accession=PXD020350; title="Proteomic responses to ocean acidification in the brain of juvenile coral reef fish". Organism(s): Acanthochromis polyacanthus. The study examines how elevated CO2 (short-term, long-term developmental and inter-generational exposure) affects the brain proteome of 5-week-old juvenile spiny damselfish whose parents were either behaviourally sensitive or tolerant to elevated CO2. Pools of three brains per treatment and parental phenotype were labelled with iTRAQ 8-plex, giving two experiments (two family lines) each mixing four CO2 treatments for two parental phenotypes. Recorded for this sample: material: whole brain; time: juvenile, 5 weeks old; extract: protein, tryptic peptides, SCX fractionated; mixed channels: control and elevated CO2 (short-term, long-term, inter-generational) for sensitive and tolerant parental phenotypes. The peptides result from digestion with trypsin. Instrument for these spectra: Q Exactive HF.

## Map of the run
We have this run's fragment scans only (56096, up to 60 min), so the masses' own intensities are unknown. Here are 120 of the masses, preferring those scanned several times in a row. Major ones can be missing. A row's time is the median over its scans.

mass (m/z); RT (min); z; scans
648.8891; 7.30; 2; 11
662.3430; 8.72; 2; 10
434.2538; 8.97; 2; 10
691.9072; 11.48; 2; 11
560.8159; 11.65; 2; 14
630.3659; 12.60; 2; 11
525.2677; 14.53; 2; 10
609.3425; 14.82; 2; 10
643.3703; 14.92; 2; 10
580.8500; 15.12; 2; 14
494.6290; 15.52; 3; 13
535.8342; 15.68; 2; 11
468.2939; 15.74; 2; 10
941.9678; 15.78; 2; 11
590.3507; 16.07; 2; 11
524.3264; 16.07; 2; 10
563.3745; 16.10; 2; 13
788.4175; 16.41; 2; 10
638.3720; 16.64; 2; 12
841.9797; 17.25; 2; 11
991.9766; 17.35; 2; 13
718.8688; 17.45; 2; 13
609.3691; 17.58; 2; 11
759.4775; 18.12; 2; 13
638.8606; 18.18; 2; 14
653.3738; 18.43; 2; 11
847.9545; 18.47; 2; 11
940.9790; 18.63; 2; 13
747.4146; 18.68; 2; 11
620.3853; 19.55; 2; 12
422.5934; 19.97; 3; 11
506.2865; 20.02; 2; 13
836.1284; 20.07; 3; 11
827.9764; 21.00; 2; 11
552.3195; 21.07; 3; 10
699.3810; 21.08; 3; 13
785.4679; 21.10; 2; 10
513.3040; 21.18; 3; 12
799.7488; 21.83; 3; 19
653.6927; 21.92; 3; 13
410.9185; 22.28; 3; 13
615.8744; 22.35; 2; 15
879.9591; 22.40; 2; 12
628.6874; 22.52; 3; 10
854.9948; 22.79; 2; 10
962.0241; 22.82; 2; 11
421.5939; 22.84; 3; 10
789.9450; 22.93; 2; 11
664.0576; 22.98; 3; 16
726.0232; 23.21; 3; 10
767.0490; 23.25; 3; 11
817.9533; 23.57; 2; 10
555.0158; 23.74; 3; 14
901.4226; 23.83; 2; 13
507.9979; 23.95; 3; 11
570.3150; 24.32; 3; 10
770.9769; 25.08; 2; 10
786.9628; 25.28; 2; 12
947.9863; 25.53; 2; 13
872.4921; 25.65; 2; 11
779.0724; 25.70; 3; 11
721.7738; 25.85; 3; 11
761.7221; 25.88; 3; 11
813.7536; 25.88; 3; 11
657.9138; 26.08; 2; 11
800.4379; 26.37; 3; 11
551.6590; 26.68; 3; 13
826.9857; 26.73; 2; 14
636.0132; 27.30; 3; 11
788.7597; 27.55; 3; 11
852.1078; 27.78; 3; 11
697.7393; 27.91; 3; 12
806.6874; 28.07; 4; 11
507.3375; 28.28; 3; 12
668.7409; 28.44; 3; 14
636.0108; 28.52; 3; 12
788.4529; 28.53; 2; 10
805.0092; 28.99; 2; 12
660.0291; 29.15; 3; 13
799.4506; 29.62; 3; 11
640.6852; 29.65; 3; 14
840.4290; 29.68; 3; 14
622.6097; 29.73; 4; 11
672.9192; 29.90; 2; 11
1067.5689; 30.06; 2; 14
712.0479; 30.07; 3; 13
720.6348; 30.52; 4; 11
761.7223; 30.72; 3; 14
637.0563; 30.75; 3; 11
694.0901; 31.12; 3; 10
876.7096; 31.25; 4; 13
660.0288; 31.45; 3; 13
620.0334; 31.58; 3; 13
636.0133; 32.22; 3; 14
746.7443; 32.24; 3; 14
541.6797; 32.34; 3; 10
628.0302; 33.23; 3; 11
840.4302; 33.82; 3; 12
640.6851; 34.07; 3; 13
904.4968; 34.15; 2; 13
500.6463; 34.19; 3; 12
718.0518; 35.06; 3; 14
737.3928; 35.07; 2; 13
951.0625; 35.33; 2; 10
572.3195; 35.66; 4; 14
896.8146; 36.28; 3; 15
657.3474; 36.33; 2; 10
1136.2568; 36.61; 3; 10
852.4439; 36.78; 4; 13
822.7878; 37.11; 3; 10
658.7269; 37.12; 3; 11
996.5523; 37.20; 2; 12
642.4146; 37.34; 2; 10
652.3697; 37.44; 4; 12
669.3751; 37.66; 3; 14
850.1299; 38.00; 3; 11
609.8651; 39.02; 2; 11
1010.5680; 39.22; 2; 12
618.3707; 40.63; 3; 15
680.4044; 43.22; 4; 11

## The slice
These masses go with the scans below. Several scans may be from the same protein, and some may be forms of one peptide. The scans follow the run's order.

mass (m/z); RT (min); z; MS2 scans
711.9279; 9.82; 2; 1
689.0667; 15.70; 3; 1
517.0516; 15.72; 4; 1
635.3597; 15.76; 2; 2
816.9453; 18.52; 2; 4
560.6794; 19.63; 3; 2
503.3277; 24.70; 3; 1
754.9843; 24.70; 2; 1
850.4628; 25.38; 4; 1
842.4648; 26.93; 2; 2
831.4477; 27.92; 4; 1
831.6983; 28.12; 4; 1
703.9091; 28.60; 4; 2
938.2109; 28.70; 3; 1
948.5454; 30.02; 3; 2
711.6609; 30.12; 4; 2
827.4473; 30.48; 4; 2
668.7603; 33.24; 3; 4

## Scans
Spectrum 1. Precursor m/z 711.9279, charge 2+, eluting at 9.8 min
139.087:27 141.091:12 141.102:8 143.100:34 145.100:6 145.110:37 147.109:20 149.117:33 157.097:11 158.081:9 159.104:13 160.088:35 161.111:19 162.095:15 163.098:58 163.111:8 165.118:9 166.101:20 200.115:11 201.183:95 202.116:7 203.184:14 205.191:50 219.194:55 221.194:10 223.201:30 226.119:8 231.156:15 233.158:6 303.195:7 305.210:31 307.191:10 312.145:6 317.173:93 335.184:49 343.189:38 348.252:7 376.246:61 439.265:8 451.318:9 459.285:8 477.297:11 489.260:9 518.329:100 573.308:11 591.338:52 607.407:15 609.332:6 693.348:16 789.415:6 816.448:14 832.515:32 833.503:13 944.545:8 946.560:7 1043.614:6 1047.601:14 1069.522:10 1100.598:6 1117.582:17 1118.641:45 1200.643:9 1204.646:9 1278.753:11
Candidates:
1. [+304.2054]-ATNPQK[+304.2054]VG [very strong, 98%]
Protein: NOVA alternative splicing regulator 1 (A0A3Q1FTF5)
What each peak is: b1 = 376.246 | b3 = 591.338 | y5 = 832.515 | whole tag = 305.210 | y3 = 607.407 | y7 = 1047.601 | b5 = 816.448 | b2 = 477.297 | y2-H2O = 157.097 | b2-H2O = 459.285 | y6 = 946.560 | a1 = 348.252

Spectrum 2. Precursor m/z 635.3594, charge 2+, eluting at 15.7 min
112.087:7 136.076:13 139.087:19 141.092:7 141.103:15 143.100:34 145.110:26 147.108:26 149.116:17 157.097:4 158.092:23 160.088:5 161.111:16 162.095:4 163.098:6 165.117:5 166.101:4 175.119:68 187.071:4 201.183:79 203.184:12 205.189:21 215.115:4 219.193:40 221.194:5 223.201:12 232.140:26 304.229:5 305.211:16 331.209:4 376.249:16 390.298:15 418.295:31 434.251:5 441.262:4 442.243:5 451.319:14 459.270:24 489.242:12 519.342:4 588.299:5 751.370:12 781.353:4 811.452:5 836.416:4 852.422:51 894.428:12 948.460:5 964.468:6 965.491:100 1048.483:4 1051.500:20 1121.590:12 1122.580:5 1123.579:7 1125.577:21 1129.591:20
Candidates:
1. [+304.2054]-ITYEQGVR [very strong, 99%]
Protein: NOVA alternative splicing regulator 1 (A0A3Q1FTF5)
What each peak is: y1 = 175.119 | y7 = 852.422 | b1 = 418.295 | y4 = 459.270 | y1-NH3 = 158.092 | whole tag = 305.211 | a1 = 390.298 | imm Y = 136.076 | y6 = 751.370 | imm R-NH3 = 112.087 | b4 = 811.452 | y4-NH3 = 442.243 | y5 = 588.299 | y3 = 331.209 | b2 = 519.342

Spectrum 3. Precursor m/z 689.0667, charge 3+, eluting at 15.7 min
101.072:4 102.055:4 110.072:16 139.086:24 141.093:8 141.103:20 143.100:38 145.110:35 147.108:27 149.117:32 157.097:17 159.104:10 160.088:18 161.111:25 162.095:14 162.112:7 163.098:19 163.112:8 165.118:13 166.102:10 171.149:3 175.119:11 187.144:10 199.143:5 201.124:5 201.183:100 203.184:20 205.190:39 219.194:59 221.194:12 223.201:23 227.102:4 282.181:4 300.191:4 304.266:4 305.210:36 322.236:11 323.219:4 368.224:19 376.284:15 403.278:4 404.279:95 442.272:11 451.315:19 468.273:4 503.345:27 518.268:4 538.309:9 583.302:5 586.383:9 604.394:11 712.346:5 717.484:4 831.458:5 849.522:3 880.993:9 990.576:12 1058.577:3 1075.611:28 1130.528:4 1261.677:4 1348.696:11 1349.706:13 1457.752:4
Candidates:
1. [+304.2054]-VVTISGEPEQNRK[+304.2054] [very strong, 99%]
Protein: NOVA alternative splicing regulator 1 (A0A3Q1FTF5)
What each peak is: b1 = 404.279 | whole tag = 305.210 | y6 = 1075.611 | b2 = 503.345 | y1 = 451.315 | a1 = 376.284 | y9 13C = 1349.706 | b7 = 990.576 | b3 = 604.394 | y9 = 1348.696 | b3-H2O = 586.383 | y6++ = 538.309 | y12++ = 831.458 | imm Q = 101.072 | b4 = 717.484 | y8 = 1261.677 | imm E = 102.055 | y4 = 849.522 | y6-NH3 = 1058.577

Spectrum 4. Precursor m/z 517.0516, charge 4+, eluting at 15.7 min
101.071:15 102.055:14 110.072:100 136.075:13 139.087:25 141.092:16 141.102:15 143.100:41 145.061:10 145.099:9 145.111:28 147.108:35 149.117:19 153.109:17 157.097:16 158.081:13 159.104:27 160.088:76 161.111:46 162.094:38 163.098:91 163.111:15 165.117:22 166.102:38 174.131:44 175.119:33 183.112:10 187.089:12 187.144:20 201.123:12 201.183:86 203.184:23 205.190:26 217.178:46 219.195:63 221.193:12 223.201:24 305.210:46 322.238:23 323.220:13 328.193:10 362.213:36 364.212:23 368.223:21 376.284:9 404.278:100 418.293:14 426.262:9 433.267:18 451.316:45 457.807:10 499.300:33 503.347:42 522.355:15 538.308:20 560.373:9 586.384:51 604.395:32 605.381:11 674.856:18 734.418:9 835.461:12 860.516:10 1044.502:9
The same neutral mass as scan 3, in a different charge state and at about the same time. Recurring here: scan 3's b1, b2, b3, y1 and y6++.
Candidates:
1. [+304.2054]-VVTISGEPEQNRK[+304.2054] [very strong, 99%]
Protein: NOVA alternative splicing regulator 1 (A0A3Q1FTF5)
What each peak is: b1 = 404.278 | b3-H2O = 586.384 | whole tag = 305.210 | y1 = 451.316 | b2 = 503.347 | b3 = 604.395 | y6++ = 538.308 | y9++ = 674.856 | imm Q = 101.071 | imm E = 102.055 | a1 = 376.284

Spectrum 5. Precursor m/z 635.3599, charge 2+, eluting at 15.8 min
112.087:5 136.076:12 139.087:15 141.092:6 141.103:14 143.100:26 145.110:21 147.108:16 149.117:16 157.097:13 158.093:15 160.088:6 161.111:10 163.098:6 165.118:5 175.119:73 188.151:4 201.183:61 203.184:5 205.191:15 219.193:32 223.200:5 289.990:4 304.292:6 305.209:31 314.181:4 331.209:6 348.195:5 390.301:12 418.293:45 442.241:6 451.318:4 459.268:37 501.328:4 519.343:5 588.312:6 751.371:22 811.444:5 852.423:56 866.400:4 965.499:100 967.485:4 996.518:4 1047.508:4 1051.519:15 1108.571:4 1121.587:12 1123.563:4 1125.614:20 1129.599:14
The same precursor as scan 2 and at about the same time. Shared peaks include that scan's b2, b4, y1, y3, y4, y5, y6 and y7.
Candidates:
1. [+304.2054]-ITYEQGVR [very strong, 99%]
Protein: NOVA alternative splicing regulator 1 (A0A3Q1FTF5)
What each peak is: y1 = 175.119 | y7 = 852.423 | b1 = 418.293 | y4 = 459.268 | y6 = 751.371 | y1-NH3 = 158.093 | a1 = 390.301 | imm Y = 136.076 | y4-NH3 = 442.241 | y3 = 331.209 | y5 = 588.312 | b4 = 811.444 | b2 = 519.343 | imm R-NH3 = 112.087 | b6 = 996.518 | y3-NH3 = 314.181 | b2-H2O = 501.328

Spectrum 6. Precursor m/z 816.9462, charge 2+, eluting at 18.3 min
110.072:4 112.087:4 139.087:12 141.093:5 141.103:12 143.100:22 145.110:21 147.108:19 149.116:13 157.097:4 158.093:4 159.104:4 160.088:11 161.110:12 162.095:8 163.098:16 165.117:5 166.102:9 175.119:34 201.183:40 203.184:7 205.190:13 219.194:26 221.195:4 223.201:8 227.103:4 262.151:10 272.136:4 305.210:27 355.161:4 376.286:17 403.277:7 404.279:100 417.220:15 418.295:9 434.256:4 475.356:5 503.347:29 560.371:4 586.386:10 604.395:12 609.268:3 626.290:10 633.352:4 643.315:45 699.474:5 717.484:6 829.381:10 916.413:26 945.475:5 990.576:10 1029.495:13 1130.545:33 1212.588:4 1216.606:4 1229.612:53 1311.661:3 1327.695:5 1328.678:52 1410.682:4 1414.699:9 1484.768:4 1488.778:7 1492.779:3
Relative to scan 4, this peptide measures about 432.30 Da lighter. Recurring here: scan 4's b1, b2 and b3.
Candidates:
1. [+304.2054]-VVTISGEPEQNR [very strong, 99%]
Protein: NOVA alternative splicing regulator 1 (A0A3Q1FTF5)
What each peak is: b1 = 404.279 | y11 = 1229.612 | y5 = 643.315 | y1 = 175.119 | y10 = 1130.545 | b2 = 503.347 | whole tag = 305.210 | y8 = 916.413 | a1 = 376.286 | y3 = 417.220 | y9 = 1029.495 | b3 = 604.395 | b7 = 990.576 | y7 = 829.381 | y5-NH3 = 626.290 | b3-H2O = 586.386 | b4 = 717.484 | b10-NH3 = 1327.695 | b4-H2O = 699.474 | a2 = 475.356 | y2-NH3 = 272.136 | imm R-NH3 = 112.087 | internal PEQ = 355.161 | internal EP = 227.103 | y1-NH3 = 158.093 | y11-NH3 = 1212.588

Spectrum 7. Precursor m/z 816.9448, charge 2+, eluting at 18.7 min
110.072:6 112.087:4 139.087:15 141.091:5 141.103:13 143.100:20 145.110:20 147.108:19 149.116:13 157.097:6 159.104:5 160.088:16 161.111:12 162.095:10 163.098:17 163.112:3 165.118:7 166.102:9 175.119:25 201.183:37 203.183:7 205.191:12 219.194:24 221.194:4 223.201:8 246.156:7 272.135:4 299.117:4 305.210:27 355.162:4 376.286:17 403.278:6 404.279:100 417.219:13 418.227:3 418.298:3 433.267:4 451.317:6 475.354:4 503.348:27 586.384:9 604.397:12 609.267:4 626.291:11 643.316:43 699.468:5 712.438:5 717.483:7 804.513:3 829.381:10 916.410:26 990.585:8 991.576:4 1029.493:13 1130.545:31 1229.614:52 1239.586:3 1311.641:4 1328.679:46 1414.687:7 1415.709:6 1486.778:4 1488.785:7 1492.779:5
Same precursor as scan 6 and at about the same time. Recurring here: that scan's y1, y3, y5, y7, y8, y9, y10 and y11.
Candidates:
1. [+304.2054]-VVTISGEPEQNR [very strong, 99%]
Protein: NOVA alternative splicing regulator 1 (A0A3Q1FTF5)
What each peak is: b1 = 404.279 | y11 = 1229.614 | y5 = 643.316 | y10 = 1130.545 | whole tag = 305.210 | b2 = 503.348 | y8 = 916.410 | y1 = 175.119 | a1 = 376.286 | y9 = 1029.493 | y3 = 417.219 | b3 = 604.397 | y5-NH3 = 626.291 | y7 = 829.381 | b3-H2O = 586.384 | b7 = 990.585 | b4 = 717.483 | b4-H2O = 699.468 | a2 = 475.354 | imm R-NH3 = 112.087 | internal PEQ = 355.162 | y2-NH3 = 272.135 | b5 = 804.513

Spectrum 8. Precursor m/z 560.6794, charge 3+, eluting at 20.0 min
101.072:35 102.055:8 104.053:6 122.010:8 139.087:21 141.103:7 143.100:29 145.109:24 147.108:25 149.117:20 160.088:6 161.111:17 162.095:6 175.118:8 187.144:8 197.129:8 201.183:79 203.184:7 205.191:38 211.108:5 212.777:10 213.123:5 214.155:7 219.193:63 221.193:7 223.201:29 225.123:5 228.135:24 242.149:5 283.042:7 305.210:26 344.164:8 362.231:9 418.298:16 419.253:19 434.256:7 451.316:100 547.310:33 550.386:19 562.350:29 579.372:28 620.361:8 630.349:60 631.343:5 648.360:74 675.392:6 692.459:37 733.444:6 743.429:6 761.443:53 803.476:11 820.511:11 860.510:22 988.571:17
Candidates:
1. [+304.2054]-GGQTIVQLQK[+304.2054] [very strong, 99%]
Protein: NOVA alternative splicing regulator 1 (A0A3Q1FTF5)
What each peak is: y1 = 451.316 | b4 = 648.360 | b4-H2O = 630.349 | b5 = 761.443 | y3 = 692.459 | imm Q = 101.072 | b3 = 547.310 | y2-NH3 = 562.350 | y2 = 579.372 | whole tag = 305.210 | internal VQ = 228.135 | b6 = 860.510 | b2 = 419.253 | b7 = 988.571 | y4-NH3 = 803.476 | y4 = 820.511 | b1 = 362.231 | a4 = 620.361 | internal QL-CO = 214.155 | a5 = 733.444 | b5-H2O = 743.429 | internal QL = 242.149

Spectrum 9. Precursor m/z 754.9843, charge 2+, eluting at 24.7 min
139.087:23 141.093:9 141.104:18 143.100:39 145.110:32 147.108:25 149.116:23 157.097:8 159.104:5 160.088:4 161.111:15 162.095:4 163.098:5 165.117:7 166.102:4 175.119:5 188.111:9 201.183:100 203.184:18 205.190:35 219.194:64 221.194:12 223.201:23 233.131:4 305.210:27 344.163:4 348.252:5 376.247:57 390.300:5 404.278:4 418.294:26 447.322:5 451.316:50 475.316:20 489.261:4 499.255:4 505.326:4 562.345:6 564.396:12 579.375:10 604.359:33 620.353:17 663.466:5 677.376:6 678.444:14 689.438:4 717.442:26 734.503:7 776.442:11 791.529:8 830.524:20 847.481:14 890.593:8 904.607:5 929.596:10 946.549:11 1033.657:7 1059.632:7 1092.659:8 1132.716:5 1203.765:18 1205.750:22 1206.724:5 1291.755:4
Candidates:
1. [+304.2054]-AVEIIVQK[+304.2054] selected as M+1 [very strong, 99%]
Protein: NOVA alternative splicing regulator 1 (A0A3Q1FTF5)
What each peak is: b1 = 376.247 | y1 = 451.316 | b3 = 604.359 | whole tag = 305.210 | b4 = 717.442 | b2 = 475.316 | b5 = 830.524 | y3 = 678.444 | y2 = 579.375 | b6 = 929.596 | y4 = 791.529 | y6 = 1033.657 | y2-NH3 = 562.345 | y7 = 1132.716 | y5 = 904.607 | a1 = 348.252 | a2 = 447.322

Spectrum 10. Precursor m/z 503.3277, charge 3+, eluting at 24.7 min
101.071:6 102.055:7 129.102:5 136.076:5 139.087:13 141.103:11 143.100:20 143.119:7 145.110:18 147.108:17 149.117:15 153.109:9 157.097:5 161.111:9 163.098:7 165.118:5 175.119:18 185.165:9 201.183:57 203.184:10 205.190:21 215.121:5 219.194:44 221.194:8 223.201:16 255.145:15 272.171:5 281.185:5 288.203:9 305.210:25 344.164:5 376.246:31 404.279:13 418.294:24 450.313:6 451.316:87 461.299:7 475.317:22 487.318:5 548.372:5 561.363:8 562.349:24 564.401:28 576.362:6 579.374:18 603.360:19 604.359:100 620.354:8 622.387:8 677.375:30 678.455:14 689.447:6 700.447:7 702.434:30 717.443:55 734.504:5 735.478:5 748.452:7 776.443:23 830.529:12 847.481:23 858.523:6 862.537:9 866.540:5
Candidates:
1. [+304.2054]-AVEIIVQK[+304.2054] [very strong, 99%]
Protein: NOVA alternative splicing regulator 1 (A0A3Q1FTF5)
What each peak is: b3 = 604.359 | y1 = 451.316 | b4 = 717.443 | b1 = 376.246 | whole tag = 305.210 | y2-NH3 = 562.349 | b2 = 475.317 | y2 = 579.374 | b5 = 830.529 | y2-H2O = 561.363 | imm E = 102.055 | a4 = 689.447 | a3 = 576.362 | imm Q = 101.071
Probable second peptide in the scan: [+304.2054]-LSDGVAVLK[+304.2054], charge 3, m/z 503.98; its peaks: y2 = 564.401 | b3 = 620.354 | b4 = 677.375 | y4 = 734.504 | b5 = 776.443 | b6 = 847.481

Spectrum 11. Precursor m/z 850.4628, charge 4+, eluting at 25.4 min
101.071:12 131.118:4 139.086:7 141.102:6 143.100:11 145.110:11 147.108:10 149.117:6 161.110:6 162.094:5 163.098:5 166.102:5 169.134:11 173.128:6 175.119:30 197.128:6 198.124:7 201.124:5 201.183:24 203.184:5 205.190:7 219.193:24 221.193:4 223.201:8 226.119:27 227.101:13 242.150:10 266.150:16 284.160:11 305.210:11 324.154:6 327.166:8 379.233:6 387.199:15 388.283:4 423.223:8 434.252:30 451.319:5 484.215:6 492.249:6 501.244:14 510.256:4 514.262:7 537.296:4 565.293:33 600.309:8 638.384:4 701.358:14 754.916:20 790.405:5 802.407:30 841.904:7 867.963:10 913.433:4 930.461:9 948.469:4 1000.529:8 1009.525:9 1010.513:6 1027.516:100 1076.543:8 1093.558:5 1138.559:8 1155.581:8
Candidates:
1. [+304.2054]-EMPQSAQK[+304.2054]PEPVSILQPQTTVNPDR [very strong, 99%]
Protein: NOVA alternative splicing regulator 1 (A0A3Q1FTF5)
What each peak is: y9 = 1027.516 | b2 = 565.293 | y7 = 802.407 | b1 = 434.252 | y1 = 175.119 | internal PQ = 226.119 | b8++ = 754.916 | internal PVS-H2O = 266.150 | y3 = 387.199 | y4 = 501.244 | y6 = 701.358 | internal PE = 227.101 | imm Q = 101.071 | internal PVS = 284.160 | whole tag = 305.210 | internal PV-CO = 169.134 | internal LQ = 242.150 | b10++ = 867.963 | y8 = 930.461 | internal PQT = 327.166 | internal PEPV = 423.223 | b13-H2O++ = 1000.529 | b7 = 1076.543 | y10-NH3 = 1138.559 | y10 = 1155.581 | y5 = 600.309 | y9++ = 514.262 | internal PQ-CO = 198.124 | internal PEP = 324.154 | internal PV = 197.128 | internal SI-CO = 173.128 | y4-NH3 = 484.215 | b4 = 790.405 | internal SI = 201.124 | b6 = 948.469 | internal PEPVS = 510.256 | y8-NH3 = 913.433 | internal PVSILQ = 638.384 | a2 = 537.296

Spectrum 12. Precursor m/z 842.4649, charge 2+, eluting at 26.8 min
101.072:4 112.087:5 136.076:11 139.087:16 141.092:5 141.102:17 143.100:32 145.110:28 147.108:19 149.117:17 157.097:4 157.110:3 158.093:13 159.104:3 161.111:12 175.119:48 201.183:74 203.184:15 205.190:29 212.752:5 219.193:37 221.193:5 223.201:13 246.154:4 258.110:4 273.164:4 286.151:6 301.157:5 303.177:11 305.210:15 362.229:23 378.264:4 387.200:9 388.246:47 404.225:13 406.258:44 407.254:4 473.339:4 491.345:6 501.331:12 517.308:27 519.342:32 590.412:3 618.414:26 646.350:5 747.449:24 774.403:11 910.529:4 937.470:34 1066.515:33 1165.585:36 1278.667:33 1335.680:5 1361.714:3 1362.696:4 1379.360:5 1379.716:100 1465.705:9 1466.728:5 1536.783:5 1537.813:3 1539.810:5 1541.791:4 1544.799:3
Candidates:
1. [+304.2054]-TLVEYQELTGAR [very strong, 99%]
Protein: NOVA alternative splicing regulator 1 (A0A3Q1FTF5)
What each peak is: y1 = 175.119 | b1 = 406.258 | y10 = 1165.585 | y8 = 937.470 | y11 = 1278.667 | y9 = 1066.515 | b2 = 519.342 | y5 = 517.308 | b3 = 618.414 | b4 = 747.449 | whole tag = 305.210 | y1-NH3 = 158.093 | y4 = 404.225 | b2-H2O = 501.331 | y7 = 774.403 | imm Y = 136.076 | y3 = 303.177 | y4-NH3 = 387.200 | y3-NH3 = 286.151 | a2 = 491.345 | y6 = 646.350 | imm R-NH3 = 112.087 | b5 = 910.529 | a1 = 378.264 | internal QE = 258.110 | imm Q = 101.072 | y2 = 246.154 | y1-H2O = 157.110 | a3 = 590.412

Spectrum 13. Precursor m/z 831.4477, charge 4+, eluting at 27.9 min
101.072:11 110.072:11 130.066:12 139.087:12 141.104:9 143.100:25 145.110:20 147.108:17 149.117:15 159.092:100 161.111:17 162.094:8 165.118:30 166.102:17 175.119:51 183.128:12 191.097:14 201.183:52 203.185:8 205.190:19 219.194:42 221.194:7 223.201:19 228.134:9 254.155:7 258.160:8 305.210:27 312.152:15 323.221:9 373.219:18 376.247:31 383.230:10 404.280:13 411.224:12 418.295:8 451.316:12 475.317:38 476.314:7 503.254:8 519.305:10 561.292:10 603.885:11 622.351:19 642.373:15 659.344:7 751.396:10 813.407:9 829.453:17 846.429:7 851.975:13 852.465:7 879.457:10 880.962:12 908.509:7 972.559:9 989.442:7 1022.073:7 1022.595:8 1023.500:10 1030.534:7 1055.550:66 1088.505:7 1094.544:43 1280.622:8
Candidates:
1. [+304.2054]-AVM[+15.9949]EQSGAWVQLSQK[+304.2054]PEGINLQER [very strong, 99%]
Protein: NOVA alternative splicing regulator 1 (A0A3Q1FTF5)
What each peak is: imm W = 159.092 | y9 = 1055.550 | y1 = 175.119 | b8 = 1094.544 | b2 = 475.317 | b1 = 376.247 | whole tag = 305.210 | b3 = 622.351 | y7 = 829.453 | y12++ = 851.975 | imm Q = 101.072 | b7 = 1023.500 | b4 = 751.396 | b5 = 879.457 | internal VQ = 228.134 | y14++ = 972.559 | b9 = 1280.622 | y13++ = 908.509 | y5 = 659.344 | y15++ = 1022.073

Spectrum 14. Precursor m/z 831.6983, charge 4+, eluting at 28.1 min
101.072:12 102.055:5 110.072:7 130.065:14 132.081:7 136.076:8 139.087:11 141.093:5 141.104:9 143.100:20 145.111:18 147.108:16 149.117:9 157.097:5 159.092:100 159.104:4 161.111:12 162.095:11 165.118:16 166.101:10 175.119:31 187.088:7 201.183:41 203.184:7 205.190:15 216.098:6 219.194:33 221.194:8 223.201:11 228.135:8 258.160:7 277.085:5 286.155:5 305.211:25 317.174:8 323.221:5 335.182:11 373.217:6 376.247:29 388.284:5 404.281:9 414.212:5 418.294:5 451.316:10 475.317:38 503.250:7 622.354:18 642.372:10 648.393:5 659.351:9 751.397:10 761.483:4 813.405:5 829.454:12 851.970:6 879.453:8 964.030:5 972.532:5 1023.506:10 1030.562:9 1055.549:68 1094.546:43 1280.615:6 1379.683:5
Candidates:
1. [+304.2054]-AVM[+15.9949]EQSGAWVQLSQK[+304.2054]PEGINLQER selected as M+1 [very strong, 99%]
Protein: NOVA alternative splicing regulator 1 (A0A3Q1FTF5)
What each peak is: imm W = 159.092 | y9 = 1055.549 | b8 = 1094.546 | b2 = 475.317 | y1 = 175.119 | b1 = 376.247 | whole tag = 305.211 | b3 = 622.354 | y7 = 829.454 | imm Q = 101.072 | b4 = 751.397 | b7 = 1023.506 | y5 = 659.351 | internal VQ = 228.135 | b5 = 879.453 | b9 = 1280.615 | y12++ = 851.970 | internal QS = 216.098 | y14-NH3++ = 964.030 | internal SQK[+304.2054] = 648.393 | internal M[+15.9949]E = 277.085 | y3-H2O = 414.212 | y14++ = 972.532 | b10 = 1379.683 | imm E = 102.055 | y2-H2O = 286.155 | internal LSQK[+304.2054] = 761.483

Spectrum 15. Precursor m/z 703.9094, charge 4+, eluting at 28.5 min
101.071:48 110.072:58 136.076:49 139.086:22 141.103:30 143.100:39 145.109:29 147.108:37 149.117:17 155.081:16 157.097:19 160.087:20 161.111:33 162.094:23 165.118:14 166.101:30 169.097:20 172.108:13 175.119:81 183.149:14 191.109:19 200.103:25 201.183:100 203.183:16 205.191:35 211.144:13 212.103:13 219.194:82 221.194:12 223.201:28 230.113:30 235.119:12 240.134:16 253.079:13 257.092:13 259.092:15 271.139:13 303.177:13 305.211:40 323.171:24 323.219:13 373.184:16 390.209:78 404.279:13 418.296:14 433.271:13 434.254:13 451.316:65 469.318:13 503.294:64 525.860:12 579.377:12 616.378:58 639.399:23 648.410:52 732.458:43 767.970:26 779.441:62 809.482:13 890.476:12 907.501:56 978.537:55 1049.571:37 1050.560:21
Candidates:
1. [+304.2054]-K[+304.2054]VTITGSPAATQAAQYLISQR [very strong, 99%]
Protein: NOVA alternative splicing regulator 1 (A0A3Q1FTF5)
What each peak is: y1 = 175.119 | y3 = 390.209 | y4 = 503.294 | y6 = 779.441 | y5 = 616.378 | y7 = 907.501 | y8 = 978.537 | b7++ = 648.410 | imm Y = 136.076 | imm Q = 101.071 | b9++ = 732.458 | whole tag = 305.211 | y9 = 1049.571 | b10++ = 767.970 | b7-H2O++ = 639.399 | internal PAA = 240.134 | y3-NH3 = 373.184 | internal QAA = 271.139 | b3++ = 469.318 | y2 = 303.177 | b4++ = 525.860 | y7-NH3 = 890.476

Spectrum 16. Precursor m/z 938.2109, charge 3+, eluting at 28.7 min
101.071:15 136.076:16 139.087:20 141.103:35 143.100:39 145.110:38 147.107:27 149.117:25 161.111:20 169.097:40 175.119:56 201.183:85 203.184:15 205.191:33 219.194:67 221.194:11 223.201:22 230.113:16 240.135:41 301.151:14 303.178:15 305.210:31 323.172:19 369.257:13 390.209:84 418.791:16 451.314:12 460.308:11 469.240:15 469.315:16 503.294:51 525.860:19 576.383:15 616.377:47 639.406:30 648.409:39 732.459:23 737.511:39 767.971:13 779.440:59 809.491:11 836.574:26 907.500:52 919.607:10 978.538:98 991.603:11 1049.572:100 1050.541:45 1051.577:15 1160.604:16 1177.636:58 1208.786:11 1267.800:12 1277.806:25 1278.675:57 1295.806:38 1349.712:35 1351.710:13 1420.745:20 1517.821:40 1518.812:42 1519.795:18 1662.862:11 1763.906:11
Same neutral mass as scan 15, at another charge and at about the same time. The peaks in common include that scan's y2, y3, y4, y5, y6, y7, y8 and y9.
Candidates:
1. [+304.2054]-K[+304.2054]VTITGSPAATQAAQYLISQR [very strong, 99%]
Protein: NOVA alternative splicing regulator 1 (A0A3Q1FTF5)
What each peak is: y9 = 1049.572 | y8 = 978.538 | y3 = 390.209 | y6 = 779.440 | y10 = 1177.636 | y11 = 1278.675 | y1 = 175.119 | y7 = 907.500 | y4 = 503.294 | y5 = 616.377 | y14 13C = 1518.812 | internal PAA = 240.135 | internal PA = 169.097 | y14 = 1517.821 | b7++ = 648.409 | b1 = 737.511 | b7 = 1295.806 | y12 = 1349.712 | internal PA-CO = 141.103 | whole tag = 305.210 | b7-H2O++ = 639.406 | b2 = 836.574 | b7-H2O = 1277.806 | b9++ = 732.459 | y13 = 1420.745 | b4++ = 525.860 | imm Y = 136.076 | internal TQ = 230.113 | b2++ = 418.791 | y10-NH3 = 1160.604 | b3++ = 469.315 | imm Q = 101.071 | b5++ = 576.383 | y2 = 303.178 | internal PAATQ = 469.240 | internal ATQ = 301.151 | b1++ = 369.257 | b10++ = 767.971 | b11-H2O++ = 809.491 | b3-H2O++ = 460.308 | b6 = 1208.786 | b3-H2O = 919.607

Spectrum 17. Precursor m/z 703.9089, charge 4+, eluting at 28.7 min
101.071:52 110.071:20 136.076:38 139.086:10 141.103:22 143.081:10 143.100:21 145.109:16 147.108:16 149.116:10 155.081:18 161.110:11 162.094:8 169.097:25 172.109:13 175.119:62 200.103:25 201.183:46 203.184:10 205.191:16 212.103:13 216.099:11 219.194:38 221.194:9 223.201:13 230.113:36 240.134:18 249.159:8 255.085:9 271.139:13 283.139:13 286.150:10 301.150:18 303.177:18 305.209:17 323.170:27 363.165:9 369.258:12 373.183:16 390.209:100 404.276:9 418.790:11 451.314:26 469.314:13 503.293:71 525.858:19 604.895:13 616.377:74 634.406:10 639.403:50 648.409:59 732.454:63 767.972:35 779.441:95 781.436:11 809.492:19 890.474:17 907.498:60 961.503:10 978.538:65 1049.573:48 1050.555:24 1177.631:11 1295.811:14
Same precursor as scan 15 and at about the same time. The peaks in common include that scan's y2, y3, y4, y5, y6, y7, y8 and y9.
Candidates:
1. [+304.2054]-K[+304.2054]VTITGSPAATQAAQYLISQR [very strong, 99%]
Protein: NOVA alternative splicing regulator 1 (A0A3Q1FTF5)
What each peak is: y3 = 390.209 | y6 = 779.441 | y5 = 616.377 | y4 = 503.293 | y8 = 978.538 | b9++ = 732.454 | y1 = 175.119 | y7 = 907.498 | b7++ = 648.409 | imm Q = 101.071 | b7-H2O++ = 639.403 | y9 = 1049.573 | imm Y = 136.076 | internal TQ = 230.113 | b10++ = 767.972 | internal PA = 169.097 | internal QA = 200.103 | internal PA-CO = 141.103 | b11-H2O++ = 809.492 | b4++ = 525.858 | internal ATQ = 301.150 | internal PAA = 240.134 | y2 = 303.177 | whole tag = 305.209 | y7-NH3 = 890.474 | y3-NH3 = 373.183 | b7 = 1295.811 | internal TQ-H2O = 212.103 | b6++ = 604.895 | b3++ = 469.314 | internal ATQ-H2O = 283.139 | internal QAA = 271.139 | internal QA-CO = 172.109 | b1++ = 369.258 | b2++ = 418.790 | internal SQ = 216.099 | y10 = 1177.631 | y8-NH3 = 961.503 | y2-NH3 = 286.150 | internal AA = 143.081 | internal AQY = 363.165

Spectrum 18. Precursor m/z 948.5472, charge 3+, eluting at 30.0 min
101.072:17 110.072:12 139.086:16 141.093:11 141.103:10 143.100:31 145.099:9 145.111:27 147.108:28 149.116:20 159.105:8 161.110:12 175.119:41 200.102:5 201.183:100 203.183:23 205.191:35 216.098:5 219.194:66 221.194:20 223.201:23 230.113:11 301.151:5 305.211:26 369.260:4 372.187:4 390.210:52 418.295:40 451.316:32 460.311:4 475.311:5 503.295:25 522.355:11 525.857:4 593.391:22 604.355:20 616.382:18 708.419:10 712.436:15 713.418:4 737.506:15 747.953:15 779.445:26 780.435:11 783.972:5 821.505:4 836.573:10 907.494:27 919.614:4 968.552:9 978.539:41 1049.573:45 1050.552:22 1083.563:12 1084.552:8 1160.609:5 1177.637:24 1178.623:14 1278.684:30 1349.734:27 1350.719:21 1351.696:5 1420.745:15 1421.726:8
Candidates:
1. [+304.2054]-K[+304.2054]VTITGSQAATQAAQYLISQR [very strong, 99%]
Protein: a variant or close relative of NOVA alternative splicing regulator 1 (A0A3Q1FTF5)
What each peak is: y3 = 390.210 | y9 = 1049.573 | y8 = 978.539 | y1 = 175.119 | y11 = 1278.684 | y7 = 907.494 | y12 = 1349.734 | whole tag = 305.211 | y6 = 779.445 | y4 = 503.295 | y10 = 1177.637 | y5 = 616.382 | imm Q = 101.072 | y13 = 1420.745 | b8++ = 712.436 | b1 = 737.506 | b9++ = 747.953 | b2 = 836.573 | internal ATQ = 301.151 | y10-NH3 = 1160.609 | b3-H2O = 919.614 | b1++ = 369.260 | b4++ = 525.857 | internal QAAT = 372.187 | b3-H2O++ = 460.311

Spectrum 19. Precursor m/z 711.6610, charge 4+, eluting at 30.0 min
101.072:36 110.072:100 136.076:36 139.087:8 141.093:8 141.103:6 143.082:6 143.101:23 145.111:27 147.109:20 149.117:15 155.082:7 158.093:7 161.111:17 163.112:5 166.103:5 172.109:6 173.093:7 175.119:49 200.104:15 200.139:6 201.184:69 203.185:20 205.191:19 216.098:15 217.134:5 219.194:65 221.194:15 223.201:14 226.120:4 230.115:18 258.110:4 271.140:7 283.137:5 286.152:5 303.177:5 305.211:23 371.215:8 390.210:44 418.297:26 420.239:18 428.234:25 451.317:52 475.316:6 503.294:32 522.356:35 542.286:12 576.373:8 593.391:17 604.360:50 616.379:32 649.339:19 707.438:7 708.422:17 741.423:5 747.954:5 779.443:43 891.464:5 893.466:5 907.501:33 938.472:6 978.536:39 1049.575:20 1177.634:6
The same neutral mass as scan 18, at another charge and at about the same time. Shared peaks include that scan's y3, y4, y5, y6, y7, y8, y9 and y10.
Candidates:
1. [+304.2054]-K[+304.2054]VTITGSQAATQAAQYLISQR [very strong, 99%]
Protein: a variant or close relative of NOVA alternative splicing regulator 1 (A0A3Q1FTF5)
What each peak is: y1 = 175.119 | y3 = 390.210 | y6 = 779.443 | y8 = 978.536 | imm Y = 136.076 | imm Q = 101.072 | y7 = 907.501 | y4 = 503.294 | y5 = 616.379 | whole tag = 305.211 | y9 = 1049.575 | y1-NH3 = 158.093 | internal QAA = 271.140 | y10 = 1177.634 | y2-NH3 = 286.152 | y2 = 303.177 | b9++ = 747.954

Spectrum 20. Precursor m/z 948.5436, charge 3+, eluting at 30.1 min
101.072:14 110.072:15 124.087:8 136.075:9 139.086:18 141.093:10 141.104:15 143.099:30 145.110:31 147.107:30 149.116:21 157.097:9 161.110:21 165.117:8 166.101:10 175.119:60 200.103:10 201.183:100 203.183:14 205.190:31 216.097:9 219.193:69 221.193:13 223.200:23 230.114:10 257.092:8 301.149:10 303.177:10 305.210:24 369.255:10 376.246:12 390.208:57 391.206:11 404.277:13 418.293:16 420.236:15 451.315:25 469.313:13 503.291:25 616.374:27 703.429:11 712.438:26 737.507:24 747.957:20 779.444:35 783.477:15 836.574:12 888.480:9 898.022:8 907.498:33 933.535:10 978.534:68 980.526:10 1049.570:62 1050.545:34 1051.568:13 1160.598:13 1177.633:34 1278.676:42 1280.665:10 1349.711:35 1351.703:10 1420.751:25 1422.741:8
Same neutral mass as scan 19, in a different charge state and at about the same time. Shared peaks include that scan's y3, y4, y5, y6, y7, y8, y9 and y10.
Candidates:
1. [+304.2054]-K[+304.2054]VTITGSQAATQAAQYLISQR [very strong, 99%]
Protein: a variant or close relative of NOVA alternative splicing regulator 1 (A0A3Q1FTF5)
What each peak is: y8 = 978.534 | y9 = 1049.570 | y1 = 175.119 | y3 = 390.208 | y11 = 1278.676 | y12 = 1349.711 | y6 = 779.444 | y10 = 1177.633 | y7 = 907.498 | y5 = 616.374 | b8++ = 712.438 | y4 = 503.291 | y13 = 1420.751 | whole tag = 305.210 | b1 = 737.507 | b9++ = 747.957 | b10++ = 783.477 | imm Q = 101.072 | b3++ = 469.313 | y10-NH3 = 1160.598 | b2 = 836.574 | b8-H2O++ = 703.429 | internal ATQ = 301.149 | internal QA = 200.103 | y2 = 303.177 | b13++ = 933.535 | b1++ = 369.255 | internal TQ = 230.114 | imm Y = 136.075 | internal SQ = 216.097 | b12++ = 898.022

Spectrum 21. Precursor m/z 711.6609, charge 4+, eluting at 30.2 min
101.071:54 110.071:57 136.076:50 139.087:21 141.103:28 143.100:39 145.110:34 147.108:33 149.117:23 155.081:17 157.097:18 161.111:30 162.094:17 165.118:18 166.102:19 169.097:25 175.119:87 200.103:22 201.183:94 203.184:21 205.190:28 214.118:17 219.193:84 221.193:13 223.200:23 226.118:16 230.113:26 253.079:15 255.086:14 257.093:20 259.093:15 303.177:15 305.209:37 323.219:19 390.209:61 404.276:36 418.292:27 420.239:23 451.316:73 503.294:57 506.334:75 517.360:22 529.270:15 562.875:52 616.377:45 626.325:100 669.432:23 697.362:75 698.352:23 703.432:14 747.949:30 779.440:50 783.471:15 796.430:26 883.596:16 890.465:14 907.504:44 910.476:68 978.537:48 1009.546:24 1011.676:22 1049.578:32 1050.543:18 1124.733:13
The same precursor as scan 19 and at about the same time. Recurring here: that scan's y2, y3, y4, y5, y6, y7, y8 and y9.
Candidates:
1. [+304.2054]-K[+304.2054]VTITGSQAATQAAQYLISQR [very strong, 98%]
Protein: a variant or close relative of NOVA alternative splicing regulator 1 (A0A3Q1FTF5)
What each peak is: y1 = 175.119 | y3 = 390.209 | y4 = 503.294 | imm Q = 101.071 | imm Y = 136.076 | y6 = 779.440 | y8 = 978.537 | y5 = 616.377 | y7 = 907.504 | y9 = 1049.578 | y2 = 303.177 | b10++ = 783.471 | b8-H2O++ = 703.432 | y7-NH3 = 890.465
Probable second peptide in the scan: [+304.2054]-RPLVLQLVNVAPPQER, charge 3, m/z 711.76; its peaks: y4 = 529.270 | y5 = 626.325 | y6 = 697.362 | y7 = 796.430 | b5 = 883.596 | y8 = 910.476 | y9 = 1009.546

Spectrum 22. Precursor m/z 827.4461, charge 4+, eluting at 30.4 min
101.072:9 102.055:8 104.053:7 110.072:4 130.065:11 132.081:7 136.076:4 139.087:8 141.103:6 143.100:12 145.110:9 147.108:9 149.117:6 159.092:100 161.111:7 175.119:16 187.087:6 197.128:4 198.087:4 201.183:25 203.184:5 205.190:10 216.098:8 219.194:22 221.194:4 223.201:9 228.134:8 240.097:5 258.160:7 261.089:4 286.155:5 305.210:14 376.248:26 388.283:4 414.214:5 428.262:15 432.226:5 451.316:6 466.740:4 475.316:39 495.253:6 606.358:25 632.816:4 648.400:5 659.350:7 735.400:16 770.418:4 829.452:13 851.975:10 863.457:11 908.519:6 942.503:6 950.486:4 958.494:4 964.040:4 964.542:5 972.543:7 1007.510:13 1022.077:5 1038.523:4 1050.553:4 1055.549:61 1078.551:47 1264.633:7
Compared with scan 13, the neutral mass is about 16.01 Da lighter. The peaks in common include that scan's y1, y5, y7, y9, y12++, y13++, y14++ and y15++. Moved by the same mass: scan 13's b3 to 606.358, b4 to 735.400, b5 to 863.457, b7 to 1007.510, b8 to 1078.551.
Candidates:
1. [+304.2054]-AVMEQSGAWVQLSQK[+304.2054]PEGINLQER [very strong, 99%]
Protein: NOVA alternative splicing regulator 1 (A0A3Q1FTF5)
What each peak is: imm W = 159.092 | y9 = 1055.549 | b8 = 1078.551 | b2 = 475.316 | b1 = 376.248 | b3 = 606.358 | b4 = 735.400 | y1 = 175.119 | whole tag = 305.210 | b7 = 1007.510 | y7 = 829.452 | b5 = 863.457 | y12++ = 851.975 | imm Q = 101.072 | imm E = 102.055 | internal VQ = 228.134 | internal QS = 216.098 | b9 = 1264.633 | imm M = 104.053 | y5 = 659.350 | y14++ = 972.543 | y13++ = 908.519 | y14-NH3++ 13C = 964.542 | y3-H2O = 414.214 | internal SQK[+304.2054] = 648.400 | y15++ = 1022.077 | y3 = 432.226 | y2-H2O = 286.155 | internal ME = 261.089 | b6 = 950.486 | a8 = 1050.553 | y14-NH3++ = 964.040 | internal QS-H2O = 198.087 | y8 = 958.494 | y9-NH3 = 1038.523

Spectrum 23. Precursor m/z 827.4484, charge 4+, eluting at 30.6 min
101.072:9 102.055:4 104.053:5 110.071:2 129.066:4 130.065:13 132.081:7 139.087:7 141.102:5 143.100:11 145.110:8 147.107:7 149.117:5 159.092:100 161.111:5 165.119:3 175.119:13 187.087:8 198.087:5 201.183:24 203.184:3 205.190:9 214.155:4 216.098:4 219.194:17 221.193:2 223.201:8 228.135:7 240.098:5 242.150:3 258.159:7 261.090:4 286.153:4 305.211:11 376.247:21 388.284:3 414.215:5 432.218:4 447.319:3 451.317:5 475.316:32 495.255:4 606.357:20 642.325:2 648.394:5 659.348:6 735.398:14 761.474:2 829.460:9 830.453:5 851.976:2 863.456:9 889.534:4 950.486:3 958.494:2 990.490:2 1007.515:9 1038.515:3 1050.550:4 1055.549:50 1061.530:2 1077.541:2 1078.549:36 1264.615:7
Same precursor as scan 22 and at about the same time. Shared peaks include that scan's b9, y1, y3, y5, y7, y8, y9 and y12++.
Candidates:
1. [+304.2054]-AVMEQSGAWVQLSQK[+304.2054]PEGINLQER [very strong, 99%]
Protein: NOVA alternative splicing regulator 1 (A0A3Q1FTF5)
What each peak is: imm W = 159.092 | y9 = 1055.549 | b8 = 1078.549 | b2 = 475.316 | b1 = 376.247 | b3 = 606.357 | b4 = 735.398 | y1 = 175.119 | whole tag = 305.211 | b7 = 1007.515 | y7 = 829.460 | imm Q = 101.072 | b5 = 863.456 | b9 = 1264.615 | internal VQ = 228.135 | y5 = 659.348 | imm M = 104.053 | internal QS-H2O = 198.087 | y3-H2O = 414.215 | internal SQK[+304.2054] = 648.394 | imm E = 102.055 | internal ME = 261.090 | y3 = 432.218 | internal QL-CO = 214.155 | internal QS = 216.098 | y2-H2O = 286.153 | a8 = 1050.550 | internal GA = 129.066 | b6 = 950.486 | internal QL = 242.150 | a2 = 447.319 | y9-NH3 = 1038.515 | b8-NH3 = 1061.530 | y8 = 958.494 | y12++ = 851.976 | b7-NH3 = 990.490 | y5-NH3 = 642.325

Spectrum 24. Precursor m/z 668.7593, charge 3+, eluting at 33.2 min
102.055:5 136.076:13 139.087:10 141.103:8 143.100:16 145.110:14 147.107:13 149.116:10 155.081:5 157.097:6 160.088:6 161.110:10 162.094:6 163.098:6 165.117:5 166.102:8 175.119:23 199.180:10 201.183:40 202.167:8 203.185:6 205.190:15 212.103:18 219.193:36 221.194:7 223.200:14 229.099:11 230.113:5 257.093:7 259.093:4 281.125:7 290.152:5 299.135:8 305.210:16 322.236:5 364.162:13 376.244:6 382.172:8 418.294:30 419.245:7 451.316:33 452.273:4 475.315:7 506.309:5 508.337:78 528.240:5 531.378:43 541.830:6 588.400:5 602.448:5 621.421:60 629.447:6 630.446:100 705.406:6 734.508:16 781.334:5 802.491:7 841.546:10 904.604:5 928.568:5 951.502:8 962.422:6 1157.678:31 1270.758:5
Candidates:
1. [+304.2054]-LIVPNSTAGLIIGK[+304.2054] [very strong, 99%]
Protein: NOVA alternative splicing regulator 1 (A0A3Q1FTF5)
What each peak is: b3 = 630.446 | y2 = 508.337 | y3 = 621.421 | b2 = 531.378 | y1 = 451.316 | b9 = 1157.678 | b1 = 418.294 | internal PN = 212.103 | y4 = 734.508 | whole tag = 305.210 | b5 = 841.546 | internal PNS = 299.135 | internal PNS-H2O = 281.125 | internal PNSTAG = 528.240 | internal TAG = 230.113 | y6 = 904.604 | b6 = 928.568 | b10 = 1270.758 | a3 = 602.448

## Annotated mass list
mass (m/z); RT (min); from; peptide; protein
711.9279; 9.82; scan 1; [+304.2054]-ATNPQK[+304.2054]VG; NOVA alternative splicing regulator 1 (A0A3Q1FTF5)
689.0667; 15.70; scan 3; [+304.2054]-VVTISGEPEQNRK[+304.2054]; NOVA alternative splicing regulator 1 (A0A3Q1FTF5)
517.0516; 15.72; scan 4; [+304.2054]-VVTISGEPEQNRK[+304.2054]; NOVA alternative splicing regulator 1 (A0A3Q1FTF5)
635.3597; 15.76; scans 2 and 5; [+304.2054]-ITYEQGVR; NOVA alternative splicing regulator 1 (A0A3Q1FTF5)
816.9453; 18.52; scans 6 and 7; [+304.2054]-VVTISGEPEQNR; NOVA alternative splicing regulator 1 (A0A3Q1FTF5)
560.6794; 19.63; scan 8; [+304.2054]-GGQTIVQLQK[+304.2054]; NOVA alternative splicing regulator 1 (A0A3Q1FTF5)
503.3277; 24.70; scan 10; [+304.2054]-AVEIIVQK[+304.2054]; NOVA alternative splicing regulator 1 (A0A3Q1FTF5)
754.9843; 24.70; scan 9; [+304.2054]-AVEIIVQK[+304.2054] selected as M+1; NOVA alternative splicing regulator 1 (A0A3Q1FTF5)
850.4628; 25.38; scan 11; [+304.2054]-EMPQSAQK[+304.2054]PEPVSILQPQTTVNPDR; NOVA alternative splicing regulator 1 (A0A3Q1FTF5)
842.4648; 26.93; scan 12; [+304.2054]-TLVEYQELTGAR; NOVA alternative splicing regulator 1 (A0A3Q1FTF5)
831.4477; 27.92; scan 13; [+304.2054]-AVM[+15.9949]EQSGAWVQLSQK[+304.2054]PEGINLQER; NOVA alternative splicing regulator 1 (A0A3Q1FTF5)
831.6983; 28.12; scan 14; [+304.2054]-AVM[+15.9949]EQSGAWVQLSQK[+304.2054]PEGINLQER selected as M+1; NOVA alternative splicing regulator 1 (A0A3Q1FTF5)
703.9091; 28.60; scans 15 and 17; [+304.2054]-K[+304.2054]VTITGSPAATQAAQYLISQR; NOVA alternative splicing regulator 1 (A0A3Q1FTF5)
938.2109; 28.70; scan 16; [+304.2054]-K[+304.2054]VTITGSPAATQAAQYLISQR; NOVA alternative splicing regulator 1 (A0A3Q1FTF5)
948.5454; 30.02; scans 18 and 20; [+304.2054]-K[+304.2054]VTITGSQAATQAAQYLISQR; a variant or close relative of NOVA alternative splicing regulator 1 (A0A3Q1FTF5)
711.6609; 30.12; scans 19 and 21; [+304.2054]-K[+304.2054]VTITGSQAATQAAQYLISQR; a variant or close relative of NOVA alternative splicing regulator 1 (A0A3Q1FTF5)
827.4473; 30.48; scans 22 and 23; [+304.2054]-AVMEQSGAWVQLSQK[+304.2054]PEGINLQER; NOVA alternative splicing regulator 1 (A0A3Q1FTF5)
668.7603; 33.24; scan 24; [+304.2054]-LIVPNSTAGLIIGK[+304.2054]; NOVA alternative splicing regulator 1 (A0A3Q1FTF5)

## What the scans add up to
- Scans 1, 2, 3, 4, 5, 6, 7, 8, 9, 10, 11, 12, 13, 14, 15, 16, 17, 18, 19, 20, 21, 22, 23 and 24: 12 peptides of NOVA alternative splicing regulator 1 (A0A3Q1FTF5) or of its close relatives.